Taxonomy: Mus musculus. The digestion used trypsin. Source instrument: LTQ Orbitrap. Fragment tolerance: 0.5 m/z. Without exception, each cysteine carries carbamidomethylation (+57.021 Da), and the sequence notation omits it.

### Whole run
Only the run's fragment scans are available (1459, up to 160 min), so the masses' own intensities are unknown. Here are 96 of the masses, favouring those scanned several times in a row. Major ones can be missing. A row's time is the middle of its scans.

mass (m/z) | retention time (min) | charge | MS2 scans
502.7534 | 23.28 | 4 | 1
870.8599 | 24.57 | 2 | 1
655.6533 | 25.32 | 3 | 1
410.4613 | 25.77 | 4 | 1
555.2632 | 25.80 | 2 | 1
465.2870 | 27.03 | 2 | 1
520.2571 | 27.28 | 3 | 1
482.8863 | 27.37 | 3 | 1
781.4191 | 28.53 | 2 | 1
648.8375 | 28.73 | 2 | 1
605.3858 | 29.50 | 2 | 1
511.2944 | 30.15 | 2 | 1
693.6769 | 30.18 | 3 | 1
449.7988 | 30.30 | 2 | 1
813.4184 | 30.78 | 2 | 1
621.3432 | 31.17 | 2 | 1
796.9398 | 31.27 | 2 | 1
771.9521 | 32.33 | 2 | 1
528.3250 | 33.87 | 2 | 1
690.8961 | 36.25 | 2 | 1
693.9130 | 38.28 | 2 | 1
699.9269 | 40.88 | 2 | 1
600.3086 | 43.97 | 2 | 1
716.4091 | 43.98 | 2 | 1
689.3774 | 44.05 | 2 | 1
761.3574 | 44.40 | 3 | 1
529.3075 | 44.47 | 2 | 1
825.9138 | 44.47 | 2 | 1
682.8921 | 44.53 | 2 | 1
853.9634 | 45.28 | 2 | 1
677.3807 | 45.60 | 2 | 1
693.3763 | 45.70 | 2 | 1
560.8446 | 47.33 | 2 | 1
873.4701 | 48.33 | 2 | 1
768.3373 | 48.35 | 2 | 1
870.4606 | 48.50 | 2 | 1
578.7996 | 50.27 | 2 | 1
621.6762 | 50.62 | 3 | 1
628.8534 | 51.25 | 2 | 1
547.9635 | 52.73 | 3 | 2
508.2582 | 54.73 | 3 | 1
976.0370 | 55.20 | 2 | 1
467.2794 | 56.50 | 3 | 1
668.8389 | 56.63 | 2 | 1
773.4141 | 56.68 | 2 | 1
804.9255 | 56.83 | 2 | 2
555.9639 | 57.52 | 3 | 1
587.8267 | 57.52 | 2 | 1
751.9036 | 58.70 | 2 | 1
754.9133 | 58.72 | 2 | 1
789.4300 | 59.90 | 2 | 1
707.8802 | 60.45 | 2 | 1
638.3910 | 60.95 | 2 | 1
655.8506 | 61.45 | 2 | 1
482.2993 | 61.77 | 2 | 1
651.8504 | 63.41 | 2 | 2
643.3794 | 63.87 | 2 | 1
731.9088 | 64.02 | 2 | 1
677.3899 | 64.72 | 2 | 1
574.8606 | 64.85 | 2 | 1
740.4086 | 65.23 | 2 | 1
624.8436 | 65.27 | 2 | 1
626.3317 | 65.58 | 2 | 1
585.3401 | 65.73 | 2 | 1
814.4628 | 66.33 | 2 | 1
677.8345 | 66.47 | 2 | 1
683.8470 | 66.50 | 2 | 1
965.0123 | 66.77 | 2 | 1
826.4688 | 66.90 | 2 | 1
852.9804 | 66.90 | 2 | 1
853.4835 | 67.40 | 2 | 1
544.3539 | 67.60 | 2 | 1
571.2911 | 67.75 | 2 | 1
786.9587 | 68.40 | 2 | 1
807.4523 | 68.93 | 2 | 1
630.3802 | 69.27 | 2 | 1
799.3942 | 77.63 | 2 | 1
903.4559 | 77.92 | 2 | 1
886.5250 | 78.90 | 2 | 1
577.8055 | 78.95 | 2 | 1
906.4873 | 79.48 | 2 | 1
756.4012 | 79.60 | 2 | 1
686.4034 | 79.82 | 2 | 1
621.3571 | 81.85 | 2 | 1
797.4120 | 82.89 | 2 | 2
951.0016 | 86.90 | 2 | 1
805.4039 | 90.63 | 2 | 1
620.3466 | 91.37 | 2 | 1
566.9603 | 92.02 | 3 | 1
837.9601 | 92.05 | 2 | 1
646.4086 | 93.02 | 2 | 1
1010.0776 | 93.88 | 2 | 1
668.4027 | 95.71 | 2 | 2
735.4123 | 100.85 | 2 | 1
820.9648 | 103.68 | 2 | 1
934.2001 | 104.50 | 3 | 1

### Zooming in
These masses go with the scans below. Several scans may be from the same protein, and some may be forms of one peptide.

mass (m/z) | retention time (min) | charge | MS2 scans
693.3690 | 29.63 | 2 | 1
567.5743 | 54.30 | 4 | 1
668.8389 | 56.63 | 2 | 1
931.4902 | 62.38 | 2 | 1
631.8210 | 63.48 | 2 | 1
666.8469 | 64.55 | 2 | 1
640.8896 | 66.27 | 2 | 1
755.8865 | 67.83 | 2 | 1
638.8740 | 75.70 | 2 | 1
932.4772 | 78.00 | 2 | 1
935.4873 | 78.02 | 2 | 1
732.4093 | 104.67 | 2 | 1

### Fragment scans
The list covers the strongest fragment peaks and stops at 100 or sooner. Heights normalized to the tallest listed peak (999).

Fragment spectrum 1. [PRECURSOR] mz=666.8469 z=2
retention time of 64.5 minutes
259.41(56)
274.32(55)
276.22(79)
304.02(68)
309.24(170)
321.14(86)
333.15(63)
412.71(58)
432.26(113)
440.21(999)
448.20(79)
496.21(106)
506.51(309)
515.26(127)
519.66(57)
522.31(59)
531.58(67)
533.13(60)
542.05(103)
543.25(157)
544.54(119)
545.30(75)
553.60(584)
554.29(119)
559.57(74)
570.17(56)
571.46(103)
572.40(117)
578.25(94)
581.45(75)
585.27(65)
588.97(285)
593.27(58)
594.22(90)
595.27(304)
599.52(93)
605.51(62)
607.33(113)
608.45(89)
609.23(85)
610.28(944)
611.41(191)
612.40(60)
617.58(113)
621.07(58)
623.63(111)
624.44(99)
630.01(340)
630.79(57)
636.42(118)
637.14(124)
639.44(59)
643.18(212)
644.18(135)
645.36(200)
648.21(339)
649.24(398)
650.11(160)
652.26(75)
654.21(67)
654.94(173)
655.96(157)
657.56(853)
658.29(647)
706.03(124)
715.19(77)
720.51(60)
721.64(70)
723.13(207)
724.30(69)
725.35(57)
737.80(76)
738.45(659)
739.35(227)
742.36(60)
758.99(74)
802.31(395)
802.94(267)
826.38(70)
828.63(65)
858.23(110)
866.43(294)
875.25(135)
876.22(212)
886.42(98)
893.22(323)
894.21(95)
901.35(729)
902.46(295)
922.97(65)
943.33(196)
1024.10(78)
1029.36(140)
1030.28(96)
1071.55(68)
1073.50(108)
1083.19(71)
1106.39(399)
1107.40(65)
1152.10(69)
Rank 1: VGFQYQGIMQR[+6.0201], 0.99
Annotation: a3 at 276.22, b3 at 304.02, y2 at 309.24, b4 at 432.26, y3 at 440.21, y8++ at 515.26, b5-NH3 at 578.25, y9++ at 588.97, y5-NH3 at 593.27, b5 at 595.27, y5 at 610.28, y5 isotope at 611.41, precursor-H2O++ at 657.56, b6 at 723.13, b6 isotope at 724.30, y6 at 738.45, y6 isotope at 739.35, b8-H2O at 875.25, b8 at 893.22, b8 isotope at 894.21, y7 at 901.35, y7 isotope at 902.46, y8 at 1029.36, y8 isotope at 1030.28

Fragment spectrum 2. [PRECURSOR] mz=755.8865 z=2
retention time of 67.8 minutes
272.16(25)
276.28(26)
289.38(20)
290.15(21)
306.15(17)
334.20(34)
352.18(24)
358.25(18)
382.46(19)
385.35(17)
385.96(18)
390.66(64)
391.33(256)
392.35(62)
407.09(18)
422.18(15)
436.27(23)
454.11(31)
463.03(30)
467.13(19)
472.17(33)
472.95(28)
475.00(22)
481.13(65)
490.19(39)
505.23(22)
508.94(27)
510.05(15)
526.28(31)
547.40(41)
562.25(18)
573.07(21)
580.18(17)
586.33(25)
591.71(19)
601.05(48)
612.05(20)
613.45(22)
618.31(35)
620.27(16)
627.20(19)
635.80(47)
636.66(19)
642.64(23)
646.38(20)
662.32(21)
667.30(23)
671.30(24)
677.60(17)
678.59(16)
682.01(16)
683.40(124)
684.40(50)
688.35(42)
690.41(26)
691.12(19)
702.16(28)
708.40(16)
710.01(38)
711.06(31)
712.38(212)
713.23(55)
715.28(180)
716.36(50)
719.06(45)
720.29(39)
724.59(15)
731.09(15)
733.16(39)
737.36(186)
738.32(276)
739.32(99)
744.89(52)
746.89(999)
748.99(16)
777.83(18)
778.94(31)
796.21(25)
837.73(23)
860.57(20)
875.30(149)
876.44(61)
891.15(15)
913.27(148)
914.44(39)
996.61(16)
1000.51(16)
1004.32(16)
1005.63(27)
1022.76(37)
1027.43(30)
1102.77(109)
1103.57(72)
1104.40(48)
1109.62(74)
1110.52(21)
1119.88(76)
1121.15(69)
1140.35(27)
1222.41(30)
Rank 1: QCLSFCPAGVPIR[+6.0201], 0.99
Annotation: b2-NH3 at 272.16, y3 at 391.33, y3 isotope at 392.35, b4-NH3 at 472.17, y4 at 490.19, y5 at 547.40, y7 at 715.28, y7 isotope at 716.36, precursor-H2O++ at 746.89, b6 at 796.21, y8 or b7-H2O at 875.30, y10 at 1109.62, y10 isotope at 1110.52

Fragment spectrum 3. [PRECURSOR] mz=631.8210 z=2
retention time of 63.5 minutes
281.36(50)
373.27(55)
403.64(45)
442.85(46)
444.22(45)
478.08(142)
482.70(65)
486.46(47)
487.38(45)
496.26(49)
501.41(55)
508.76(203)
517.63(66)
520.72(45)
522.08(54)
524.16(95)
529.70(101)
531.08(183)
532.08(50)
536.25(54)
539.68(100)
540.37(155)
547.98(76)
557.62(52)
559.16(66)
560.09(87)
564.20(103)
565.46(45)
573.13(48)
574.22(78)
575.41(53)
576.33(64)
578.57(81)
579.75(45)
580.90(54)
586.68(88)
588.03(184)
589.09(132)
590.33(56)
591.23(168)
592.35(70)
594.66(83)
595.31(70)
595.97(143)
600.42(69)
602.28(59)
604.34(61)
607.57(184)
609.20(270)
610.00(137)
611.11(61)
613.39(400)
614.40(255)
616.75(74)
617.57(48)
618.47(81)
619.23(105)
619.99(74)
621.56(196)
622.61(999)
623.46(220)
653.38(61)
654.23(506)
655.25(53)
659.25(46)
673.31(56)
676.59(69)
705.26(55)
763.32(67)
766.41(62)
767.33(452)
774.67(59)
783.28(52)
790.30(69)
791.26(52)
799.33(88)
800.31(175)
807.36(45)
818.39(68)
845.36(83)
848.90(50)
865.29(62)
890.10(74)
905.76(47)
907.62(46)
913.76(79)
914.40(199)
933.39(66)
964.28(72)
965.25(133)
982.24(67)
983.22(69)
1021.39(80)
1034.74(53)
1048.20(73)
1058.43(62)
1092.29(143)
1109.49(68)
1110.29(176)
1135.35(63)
Rank 1: FGGSFLNCVQK[+6.0201], 0.99
Annotation: b5-H2O at 478.08, b5 at 496.26, y9++ at 529.70, b6-H2O at 591.23, b6-H2O isotope at 592.35, b6 at 609.20, precursor-H2O++ at 622.61, y5 at 654.23, y5 isotope at 655.25, b7-H2O at 705.26, y6 at 767.33, b8-H2O at 865.29, y7 at 914.40, b9-H2O at 964.28, b9-NH3 at 965.25, y9 at 1058.43, b10 at 1110.29

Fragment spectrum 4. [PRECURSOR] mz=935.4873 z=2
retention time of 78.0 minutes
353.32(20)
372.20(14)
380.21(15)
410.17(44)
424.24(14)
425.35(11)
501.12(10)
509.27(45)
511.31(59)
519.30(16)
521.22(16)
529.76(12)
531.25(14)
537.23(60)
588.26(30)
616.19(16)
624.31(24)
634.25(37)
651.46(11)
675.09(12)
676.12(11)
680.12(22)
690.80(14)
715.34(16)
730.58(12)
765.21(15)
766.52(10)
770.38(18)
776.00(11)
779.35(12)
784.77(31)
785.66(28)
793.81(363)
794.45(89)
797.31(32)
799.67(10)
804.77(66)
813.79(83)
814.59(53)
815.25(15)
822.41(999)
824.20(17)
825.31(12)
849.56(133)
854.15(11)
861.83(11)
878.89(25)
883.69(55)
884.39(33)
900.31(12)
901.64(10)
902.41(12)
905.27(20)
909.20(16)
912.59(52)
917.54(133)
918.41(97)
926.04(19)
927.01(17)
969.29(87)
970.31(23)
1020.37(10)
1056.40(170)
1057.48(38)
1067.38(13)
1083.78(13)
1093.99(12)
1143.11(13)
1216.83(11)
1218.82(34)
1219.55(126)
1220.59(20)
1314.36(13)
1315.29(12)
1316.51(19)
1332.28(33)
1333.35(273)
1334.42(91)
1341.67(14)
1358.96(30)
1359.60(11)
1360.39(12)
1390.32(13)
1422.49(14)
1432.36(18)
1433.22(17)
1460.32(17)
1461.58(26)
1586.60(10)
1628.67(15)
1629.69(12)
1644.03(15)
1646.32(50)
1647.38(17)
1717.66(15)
Rank 1: LLGPGVNYSGCQITWAK[+6.0201], 0.99
Annotation: a6 at 509.27, y4 at 511.31, b6 at 537.23, y5 at 624.31, b7-NH3 at 634.25, y14-H2O++ at 784.77, y14++ at 793.81, b8-NH3 at 797.31, y15-H2O++ or y15-NH3++ at 813.79, y15++ at 822.41, y16++ at 878.89, b9-NH3 at 884.39, y7 at 912.59, y8 at 969.29, y8 isotope at 970.31, y9 at 1056.40, y9 isotope at 1057.48, y10 at 1219.55, y10 isotope at 1220.59, y11 at 1333.35, y11 isotope at 1334.42

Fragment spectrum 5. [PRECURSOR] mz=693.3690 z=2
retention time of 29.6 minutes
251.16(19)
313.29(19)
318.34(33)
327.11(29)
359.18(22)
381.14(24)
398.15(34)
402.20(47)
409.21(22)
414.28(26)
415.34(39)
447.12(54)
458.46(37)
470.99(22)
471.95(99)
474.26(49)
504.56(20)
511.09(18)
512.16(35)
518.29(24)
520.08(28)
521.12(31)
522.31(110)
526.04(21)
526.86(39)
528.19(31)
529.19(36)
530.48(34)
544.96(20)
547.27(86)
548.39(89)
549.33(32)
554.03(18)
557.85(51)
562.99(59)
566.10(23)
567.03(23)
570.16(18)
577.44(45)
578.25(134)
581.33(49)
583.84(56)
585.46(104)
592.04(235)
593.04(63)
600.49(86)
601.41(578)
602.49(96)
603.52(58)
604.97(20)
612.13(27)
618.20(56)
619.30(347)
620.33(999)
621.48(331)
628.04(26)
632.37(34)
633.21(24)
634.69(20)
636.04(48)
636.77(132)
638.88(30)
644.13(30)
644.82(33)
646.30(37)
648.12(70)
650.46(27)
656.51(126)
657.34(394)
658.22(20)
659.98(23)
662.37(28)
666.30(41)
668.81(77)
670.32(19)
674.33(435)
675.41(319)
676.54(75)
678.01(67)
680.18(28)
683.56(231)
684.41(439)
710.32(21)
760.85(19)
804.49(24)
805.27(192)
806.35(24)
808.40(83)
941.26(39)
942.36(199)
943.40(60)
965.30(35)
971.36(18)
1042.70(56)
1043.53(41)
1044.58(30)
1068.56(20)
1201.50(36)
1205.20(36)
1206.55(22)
Rank 1: IASATHNIYAYR[+6.0201], 0.99
Annotation: y2-NH3 at 327.11, y3-NH3 at 398.15, y3 at 415.34, y7++ at 471.95, y8++ at 522.31, y4 at 578.25, b6 at 581.33, y10++ at 601.41, y11++ at 636.77, y5-NH3 at 674.33, precursor-H2O++ at 684.41, y6 at 805.27, y6 isotope at 806.35, b8 at 808.40, y7 at 942.36, y10 at 1201.50

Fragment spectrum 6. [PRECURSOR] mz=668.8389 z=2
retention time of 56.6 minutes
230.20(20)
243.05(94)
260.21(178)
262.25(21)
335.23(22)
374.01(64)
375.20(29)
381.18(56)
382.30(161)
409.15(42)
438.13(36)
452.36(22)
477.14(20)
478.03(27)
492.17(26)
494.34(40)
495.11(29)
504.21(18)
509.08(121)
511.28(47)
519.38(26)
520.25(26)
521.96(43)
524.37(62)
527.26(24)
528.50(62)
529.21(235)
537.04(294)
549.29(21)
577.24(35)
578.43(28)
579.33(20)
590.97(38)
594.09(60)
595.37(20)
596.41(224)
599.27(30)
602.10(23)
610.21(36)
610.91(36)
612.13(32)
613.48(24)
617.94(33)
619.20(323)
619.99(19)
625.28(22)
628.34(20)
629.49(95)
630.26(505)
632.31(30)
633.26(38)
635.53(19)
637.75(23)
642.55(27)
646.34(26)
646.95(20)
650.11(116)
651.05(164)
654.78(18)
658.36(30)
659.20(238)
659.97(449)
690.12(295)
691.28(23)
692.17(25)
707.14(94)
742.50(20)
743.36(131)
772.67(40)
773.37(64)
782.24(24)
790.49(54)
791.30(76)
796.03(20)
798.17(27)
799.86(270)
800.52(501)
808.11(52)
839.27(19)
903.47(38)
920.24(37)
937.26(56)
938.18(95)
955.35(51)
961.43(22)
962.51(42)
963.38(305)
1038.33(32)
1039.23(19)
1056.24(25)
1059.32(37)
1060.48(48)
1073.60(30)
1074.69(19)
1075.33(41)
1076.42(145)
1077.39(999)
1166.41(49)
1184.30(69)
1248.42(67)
Rank 1: VCNYGLTFTQK[+6.0201], 0.99
Annotation: b2 at 260.21, b3 at 374.01, y3 at 382.30, a4 at 509.08, y4-H2O at 511.28, y4 at 529.21, b4 at 537.04, b5 at 594.09, y10++ at 619.20, y5 at 630.26, precursor-H2O++ at 659.97, b6-NH3 at 690.12, b6-NH3 isotope at 691.28, b6 at 707.14, y6 at 743.36, b7-NH3 at 791.30, y7 at 800.52, b8-H2O at 937.26, b8-NH3 at 938.18, b8 at 955.35, y8 at 963.38, b9-H2O at 1038.33, b9 at 1056.24, y9-NH3 at 1060.48, y9 at 1077.39, b10-H2O at 1166.41

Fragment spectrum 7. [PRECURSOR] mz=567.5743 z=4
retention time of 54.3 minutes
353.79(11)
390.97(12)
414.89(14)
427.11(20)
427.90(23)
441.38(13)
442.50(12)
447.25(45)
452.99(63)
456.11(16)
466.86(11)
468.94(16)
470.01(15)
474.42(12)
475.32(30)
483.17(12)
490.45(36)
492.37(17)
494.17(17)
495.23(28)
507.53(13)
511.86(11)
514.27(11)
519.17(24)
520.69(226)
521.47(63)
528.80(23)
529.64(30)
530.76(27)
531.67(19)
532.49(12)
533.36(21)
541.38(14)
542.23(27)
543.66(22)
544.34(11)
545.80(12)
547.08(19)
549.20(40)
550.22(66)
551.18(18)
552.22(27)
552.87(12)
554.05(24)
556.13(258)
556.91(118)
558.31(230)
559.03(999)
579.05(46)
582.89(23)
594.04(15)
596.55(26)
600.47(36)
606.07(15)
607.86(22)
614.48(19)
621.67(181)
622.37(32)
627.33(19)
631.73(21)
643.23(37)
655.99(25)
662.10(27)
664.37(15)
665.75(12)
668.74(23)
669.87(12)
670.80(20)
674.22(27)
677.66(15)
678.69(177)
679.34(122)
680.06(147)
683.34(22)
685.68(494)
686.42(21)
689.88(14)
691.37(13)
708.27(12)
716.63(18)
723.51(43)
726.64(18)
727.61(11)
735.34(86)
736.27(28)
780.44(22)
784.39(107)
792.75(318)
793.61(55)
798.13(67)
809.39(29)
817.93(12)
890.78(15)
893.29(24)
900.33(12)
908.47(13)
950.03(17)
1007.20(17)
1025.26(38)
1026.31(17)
Rank 1: VLAGQTLDINMAGEPK[+6.0201]PNR[+6.0201]PK[+6.0201], 0.99
Annotation: y9++ at 520.69, y10++ at 556.13, y11++ at 621.67, y12++ at 678.69, y19-H2O+++ or y19-NH3+++ at 680.06, b7 at 683.34, y19+++ at 685.68, y13++ at 735.34, b8-H2O at 780.44, y14-NH3++ or y14-H2O++ at 784.39, y14++ at 792.75

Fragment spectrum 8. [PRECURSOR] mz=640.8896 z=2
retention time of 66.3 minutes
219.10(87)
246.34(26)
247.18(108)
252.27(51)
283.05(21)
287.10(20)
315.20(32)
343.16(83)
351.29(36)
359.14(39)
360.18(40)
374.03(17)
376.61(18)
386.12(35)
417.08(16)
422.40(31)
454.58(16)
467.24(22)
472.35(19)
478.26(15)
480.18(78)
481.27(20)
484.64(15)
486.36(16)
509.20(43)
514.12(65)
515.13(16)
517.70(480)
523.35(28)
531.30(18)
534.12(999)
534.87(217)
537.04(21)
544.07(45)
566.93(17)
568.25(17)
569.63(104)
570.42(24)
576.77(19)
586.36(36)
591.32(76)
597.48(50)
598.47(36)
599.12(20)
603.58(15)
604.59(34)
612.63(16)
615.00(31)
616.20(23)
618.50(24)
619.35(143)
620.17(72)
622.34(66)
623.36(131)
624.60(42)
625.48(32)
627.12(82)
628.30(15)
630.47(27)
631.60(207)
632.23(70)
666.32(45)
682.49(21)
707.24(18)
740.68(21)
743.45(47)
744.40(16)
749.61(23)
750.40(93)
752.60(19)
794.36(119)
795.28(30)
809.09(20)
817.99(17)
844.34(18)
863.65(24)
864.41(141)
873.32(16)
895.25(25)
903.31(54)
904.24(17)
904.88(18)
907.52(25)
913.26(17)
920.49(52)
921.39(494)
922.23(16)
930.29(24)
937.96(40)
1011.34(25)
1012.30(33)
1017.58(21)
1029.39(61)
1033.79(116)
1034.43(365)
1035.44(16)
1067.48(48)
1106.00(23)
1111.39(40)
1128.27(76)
Rank 1: VFIGNLNTAVVK[+6.0201], 0.99
Annotation: a2 at 219.10, b2 at 247.18, y2 at 252.27, b3-NH3 at 343.16, y3 at 351.29, b3 at 360.18, b5-NH3 at 514.12, b5-NH3 isotope at 515.13, y10++ at 517.70, y5 at 523.35, y6-H2O at 619.35, b6-NH3 at 627.12, b6-NH3 isotope at 628.30, precursor-H2O++ at 631.60, y7 at 750.40, y8 at 864.41, y9-H2O at 903.31, y9-H2O isotope at 904.24, y9 at 921.39, y9 isotope at 922.23, b9 at 930.29, b10-H2O at 1011.34, b10 at 1029.39, y10 at 1034.43, y10 isotope at 1035.44, b11-NH3 at 1111.39

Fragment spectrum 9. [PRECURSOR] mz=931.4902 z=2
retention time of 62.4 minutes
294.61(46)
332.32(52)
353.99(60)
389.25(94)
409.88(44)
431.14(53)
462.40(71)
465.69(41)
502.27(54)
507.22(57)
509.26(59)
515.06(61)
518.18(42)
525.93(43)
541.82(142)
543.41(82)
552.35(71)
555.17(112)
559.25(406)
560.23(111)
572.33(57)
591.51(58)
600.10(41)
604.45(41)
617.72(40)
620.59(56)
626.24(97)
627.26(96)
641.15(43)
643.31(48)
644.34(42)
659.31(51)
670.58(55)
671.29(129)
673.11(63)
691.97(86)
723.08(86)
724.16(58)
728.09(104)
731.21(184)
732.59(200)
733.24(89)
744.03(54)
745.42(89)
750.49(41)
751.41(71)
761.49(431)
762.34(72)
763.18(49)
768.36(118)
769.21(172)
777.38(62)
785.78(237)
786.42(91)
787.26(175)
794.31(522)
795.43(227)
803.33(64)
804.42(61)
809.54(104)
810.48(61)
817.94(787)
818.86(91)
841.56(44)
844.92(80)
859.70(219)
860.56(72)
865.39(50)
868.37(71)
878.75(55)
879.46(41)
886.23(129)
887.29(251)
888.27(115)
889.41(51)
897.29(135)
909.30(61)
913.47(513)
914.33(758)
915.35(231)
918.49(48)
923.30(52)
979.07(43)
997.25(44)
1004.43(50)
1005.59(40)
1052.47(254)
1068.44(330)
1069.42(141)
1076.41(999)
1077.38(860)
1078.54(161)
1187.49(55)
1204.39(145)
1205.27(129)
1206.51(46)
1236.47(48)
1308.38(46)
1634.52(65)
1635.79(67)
Rank 1: VQLGPYQPGQPAACTLR[+6.0201], 0.99
Annotation: y4 at 555.17, y5 at 626.24, b6-NH3 at 641.15, y13++ at 733.24, y14++ at 761.49, b7-H2O at 768.36, b7-NH3 at 769.21, y7-NH3 at 777.38, b7 at 786.42, y7 at 794.31, y7 isotope at 795.43, y15++ at 817.94, b8-H2O at 865.39, b9-NH3 at 923.30, b10 at 1068.44, b10 isotope at 1069.42, y10 at 1076.41, y10 isotope at 1077.38, y11-NH3 at 1187.49, y11 at 1204.39, y11 isotope at 1205.27, b12 at 1236.47

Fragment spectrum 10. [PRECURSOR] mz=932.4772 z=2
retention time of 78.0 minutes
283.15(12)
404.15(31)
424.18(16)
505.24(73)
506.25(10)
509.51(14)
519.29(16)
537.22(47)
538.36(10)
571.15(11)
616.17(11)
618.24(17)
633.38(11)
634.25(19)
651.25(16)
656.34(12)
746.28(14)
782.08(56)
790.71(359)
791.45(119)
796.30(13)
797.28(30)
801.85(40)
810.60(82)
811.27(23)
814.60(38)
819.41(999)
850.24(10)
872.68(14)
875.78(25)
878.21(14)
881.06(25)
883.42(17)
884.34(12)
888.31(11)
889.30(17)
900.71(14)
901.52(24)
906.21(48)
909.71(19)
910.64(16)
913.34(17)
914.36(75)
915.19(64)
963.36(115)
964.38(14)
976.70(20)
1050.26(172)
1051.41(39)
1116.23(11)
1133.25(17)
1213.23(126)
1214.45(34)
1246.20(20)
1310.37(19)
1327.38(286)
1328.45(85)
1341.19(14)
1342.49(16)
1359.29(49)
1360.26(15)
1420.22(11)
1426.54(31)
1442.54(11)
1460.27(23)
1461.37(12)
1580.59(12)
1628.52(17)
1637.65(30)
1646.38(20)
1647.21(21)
Against scan 4, the neutral mass is about 6.02 Da lighter. The peaks in common include scan 4's b6. Moved by the same mass: that scan's y4 to 505.24, y7 to 906.21, y8 to 963.36, y9 to 1050.26, y10 to 1213.23.
Rank 1: LLGPGVNYSGCQITWAK, 0.99
Annotation: y3 at 404.15, y4 at 505.24, y4 isotope at 506.25, b6 at 537.22, b6 isotope at 538.36, y14++ at 790.71, b8-NH3 at 797.28, y15-H2O++ at 810.60, y15++ at 819.41, y16++ at 875.78, b9 at 901.52, y7 at 906.21, y8 at 963.36, y8 isotope at 964.38, y9 at 1050.26, y9 isotope at 1051.41, y10 at 1213.23, y11 at 1327.38, y11 isotope at 1328.45, y12 at 1426.54, y15 at 1637.65

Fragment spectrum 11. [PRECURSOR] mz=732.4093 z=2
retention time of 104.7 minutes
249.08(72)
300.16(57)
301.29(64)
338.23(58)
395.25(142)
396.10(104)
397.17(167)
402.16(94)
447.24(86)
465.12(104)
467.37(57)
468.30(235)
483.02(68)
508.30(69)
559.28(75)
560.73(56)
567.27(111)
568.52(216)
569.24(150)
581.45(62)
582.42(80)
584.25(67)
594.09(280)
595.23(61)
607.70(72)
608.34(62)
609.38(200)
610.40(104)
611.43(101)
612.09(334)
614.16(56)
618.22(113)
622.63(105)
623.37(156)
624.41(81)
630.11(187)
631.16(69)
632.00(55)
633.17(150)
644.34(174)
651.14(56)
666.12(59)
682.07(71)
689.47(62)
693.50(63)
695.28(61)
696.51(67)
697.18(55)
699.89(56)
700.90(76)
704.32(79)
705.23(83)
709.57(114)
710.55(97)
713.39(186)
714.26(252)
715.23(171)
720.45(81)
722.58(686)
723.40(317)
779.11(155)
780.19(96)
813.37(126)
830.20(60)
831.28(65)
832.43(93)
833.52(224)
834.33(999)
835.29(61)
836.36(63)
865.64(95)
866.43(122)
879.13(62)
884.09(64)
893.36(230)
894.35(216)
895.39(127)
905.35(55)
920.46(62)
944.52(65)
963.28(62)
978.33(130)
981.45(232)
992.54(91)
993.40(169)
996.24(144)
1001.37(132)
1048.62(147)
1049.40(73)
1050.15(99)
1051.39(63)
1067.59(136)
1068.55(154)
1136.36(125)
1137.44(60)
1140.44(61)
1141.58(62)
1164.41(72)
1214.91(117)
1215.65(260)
Rank 1: TFFSFPAVVAPFK[+6.0201], 0.99
Annotation: b2 at 249.08, y2 at 300.16, y3 at 397.17, b4-H2O at 465.12, y4 at 468.30, b4 at 483.02, y5 at 567.27, y11++ at 608.34, b5-H2O at 612.09, b5 at 630.11, b5 isotope at 631.16, y8 at 834.33, y8 isotope at 835.29, y9 at 981.45, b10 at 1067.59, y10 at 1068.55, b11 at 1164.41, y11 at 1215.65

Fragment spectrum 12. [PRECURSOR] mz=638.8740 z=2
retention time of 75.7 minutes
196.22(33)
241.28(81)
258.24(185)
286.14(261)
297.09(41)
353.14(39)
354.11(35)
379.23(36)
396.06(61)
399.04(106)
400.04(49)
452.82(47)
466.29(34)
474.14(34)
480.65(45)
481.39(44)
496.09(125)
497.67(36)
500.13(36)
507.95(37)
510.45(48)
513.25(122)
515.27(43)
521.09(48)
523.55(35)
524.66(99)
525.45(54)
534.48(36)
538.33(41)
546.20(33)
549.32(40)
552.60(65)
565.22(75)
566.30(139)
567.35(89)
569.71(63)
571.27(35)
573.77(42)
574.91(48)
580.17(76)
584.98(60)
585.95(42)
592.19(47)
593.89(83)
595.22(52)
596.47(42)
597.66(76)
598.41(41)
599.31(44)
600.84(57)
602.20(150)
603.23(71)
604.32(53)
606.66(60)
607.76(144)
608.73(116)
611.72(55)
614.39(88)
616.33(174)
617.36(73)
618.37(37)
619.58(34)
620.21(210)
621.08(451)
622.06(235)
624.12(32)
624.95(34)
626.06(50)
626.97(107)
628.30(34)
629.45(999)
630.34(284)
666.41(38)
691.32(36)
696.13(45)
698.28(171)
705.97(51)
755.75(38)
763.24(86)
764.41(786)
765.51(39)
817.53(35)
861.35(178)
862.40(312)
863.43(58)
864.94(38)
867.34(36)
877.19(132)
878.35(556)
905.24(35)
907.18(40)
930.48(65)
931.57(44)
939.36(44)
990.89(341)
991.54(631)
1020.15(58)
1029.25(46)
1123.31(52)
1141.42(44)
Rank 1: WVINPSGGLISK[+6.0201], 0.99
Annotation: a2 at 258.24, b2 at 286.14, y3 at 353.14, y4 at 466.29, b4-NH3 or y10++ at 496.09, b4 at 513.25, b5-H2O at 592.19, precursor-H2O++ at 629.45, y8 at 764.41, y8 isotope at 765.51, y9-NH3 at 861.35, y9 at 878.35, y10 at 991.54

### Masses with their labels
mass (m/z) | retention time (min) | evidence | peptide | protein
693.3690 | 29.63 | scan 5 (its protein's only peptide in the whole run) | IASATHNIYAYR[+6.0201] | Impact (rests on one peptide)
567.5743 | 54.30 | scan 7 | VLAGQTLDINMAGEPK[+6.0201]PNR[+6.0201]PK[+6.0201] | Raly
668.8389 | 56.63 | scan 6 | VCNYGLTFTQK[+6.0201] | Vdac3
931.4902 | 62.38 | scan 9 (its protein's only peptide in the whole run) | VQLGPYQPGQPAACTLR[+6.0201] | Frmd8 (rests on one peptide)
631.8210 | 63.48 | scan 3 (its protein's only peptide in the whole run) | FGGSFLNCVQK[+6.0201] | QNG1 (rests on one peptide)
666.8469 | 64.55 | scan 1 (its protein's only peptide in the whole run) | VGFQYQGIMQR[+6.0201] | Ylpm1 (rests on one peptide)
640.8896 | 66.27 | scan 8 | VFIGNLNTAVVK[+6.0201] | Raly
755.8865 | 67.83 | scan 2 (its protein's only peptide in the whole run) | QCLSFCPAGVPIR[+6.0201] | Ly6c1 (rests on one peptide)
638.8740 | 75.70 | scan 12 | WVINPSGGLISK[+6.0201] | Scp2
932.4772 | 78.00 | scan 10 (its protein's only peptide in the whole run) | LLGPGVNYSGCQITWAK | Stat3 (rests on one peptide)
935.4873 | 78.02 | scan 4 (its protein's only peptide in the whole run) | LLGPGVNYSGCQITWAK[+6.0201] | Stat3 (rests on one peptide)
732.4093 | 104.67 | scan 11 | TFFSFPAVVAPFK[+6.0201] | Gars1

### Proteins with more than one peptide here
- Scans 7 and 8: 2 peptides of RNA-binding protein Raly (Raly, Q64012). These scans cover residues 23-34 and 79-99 of its 312 residues.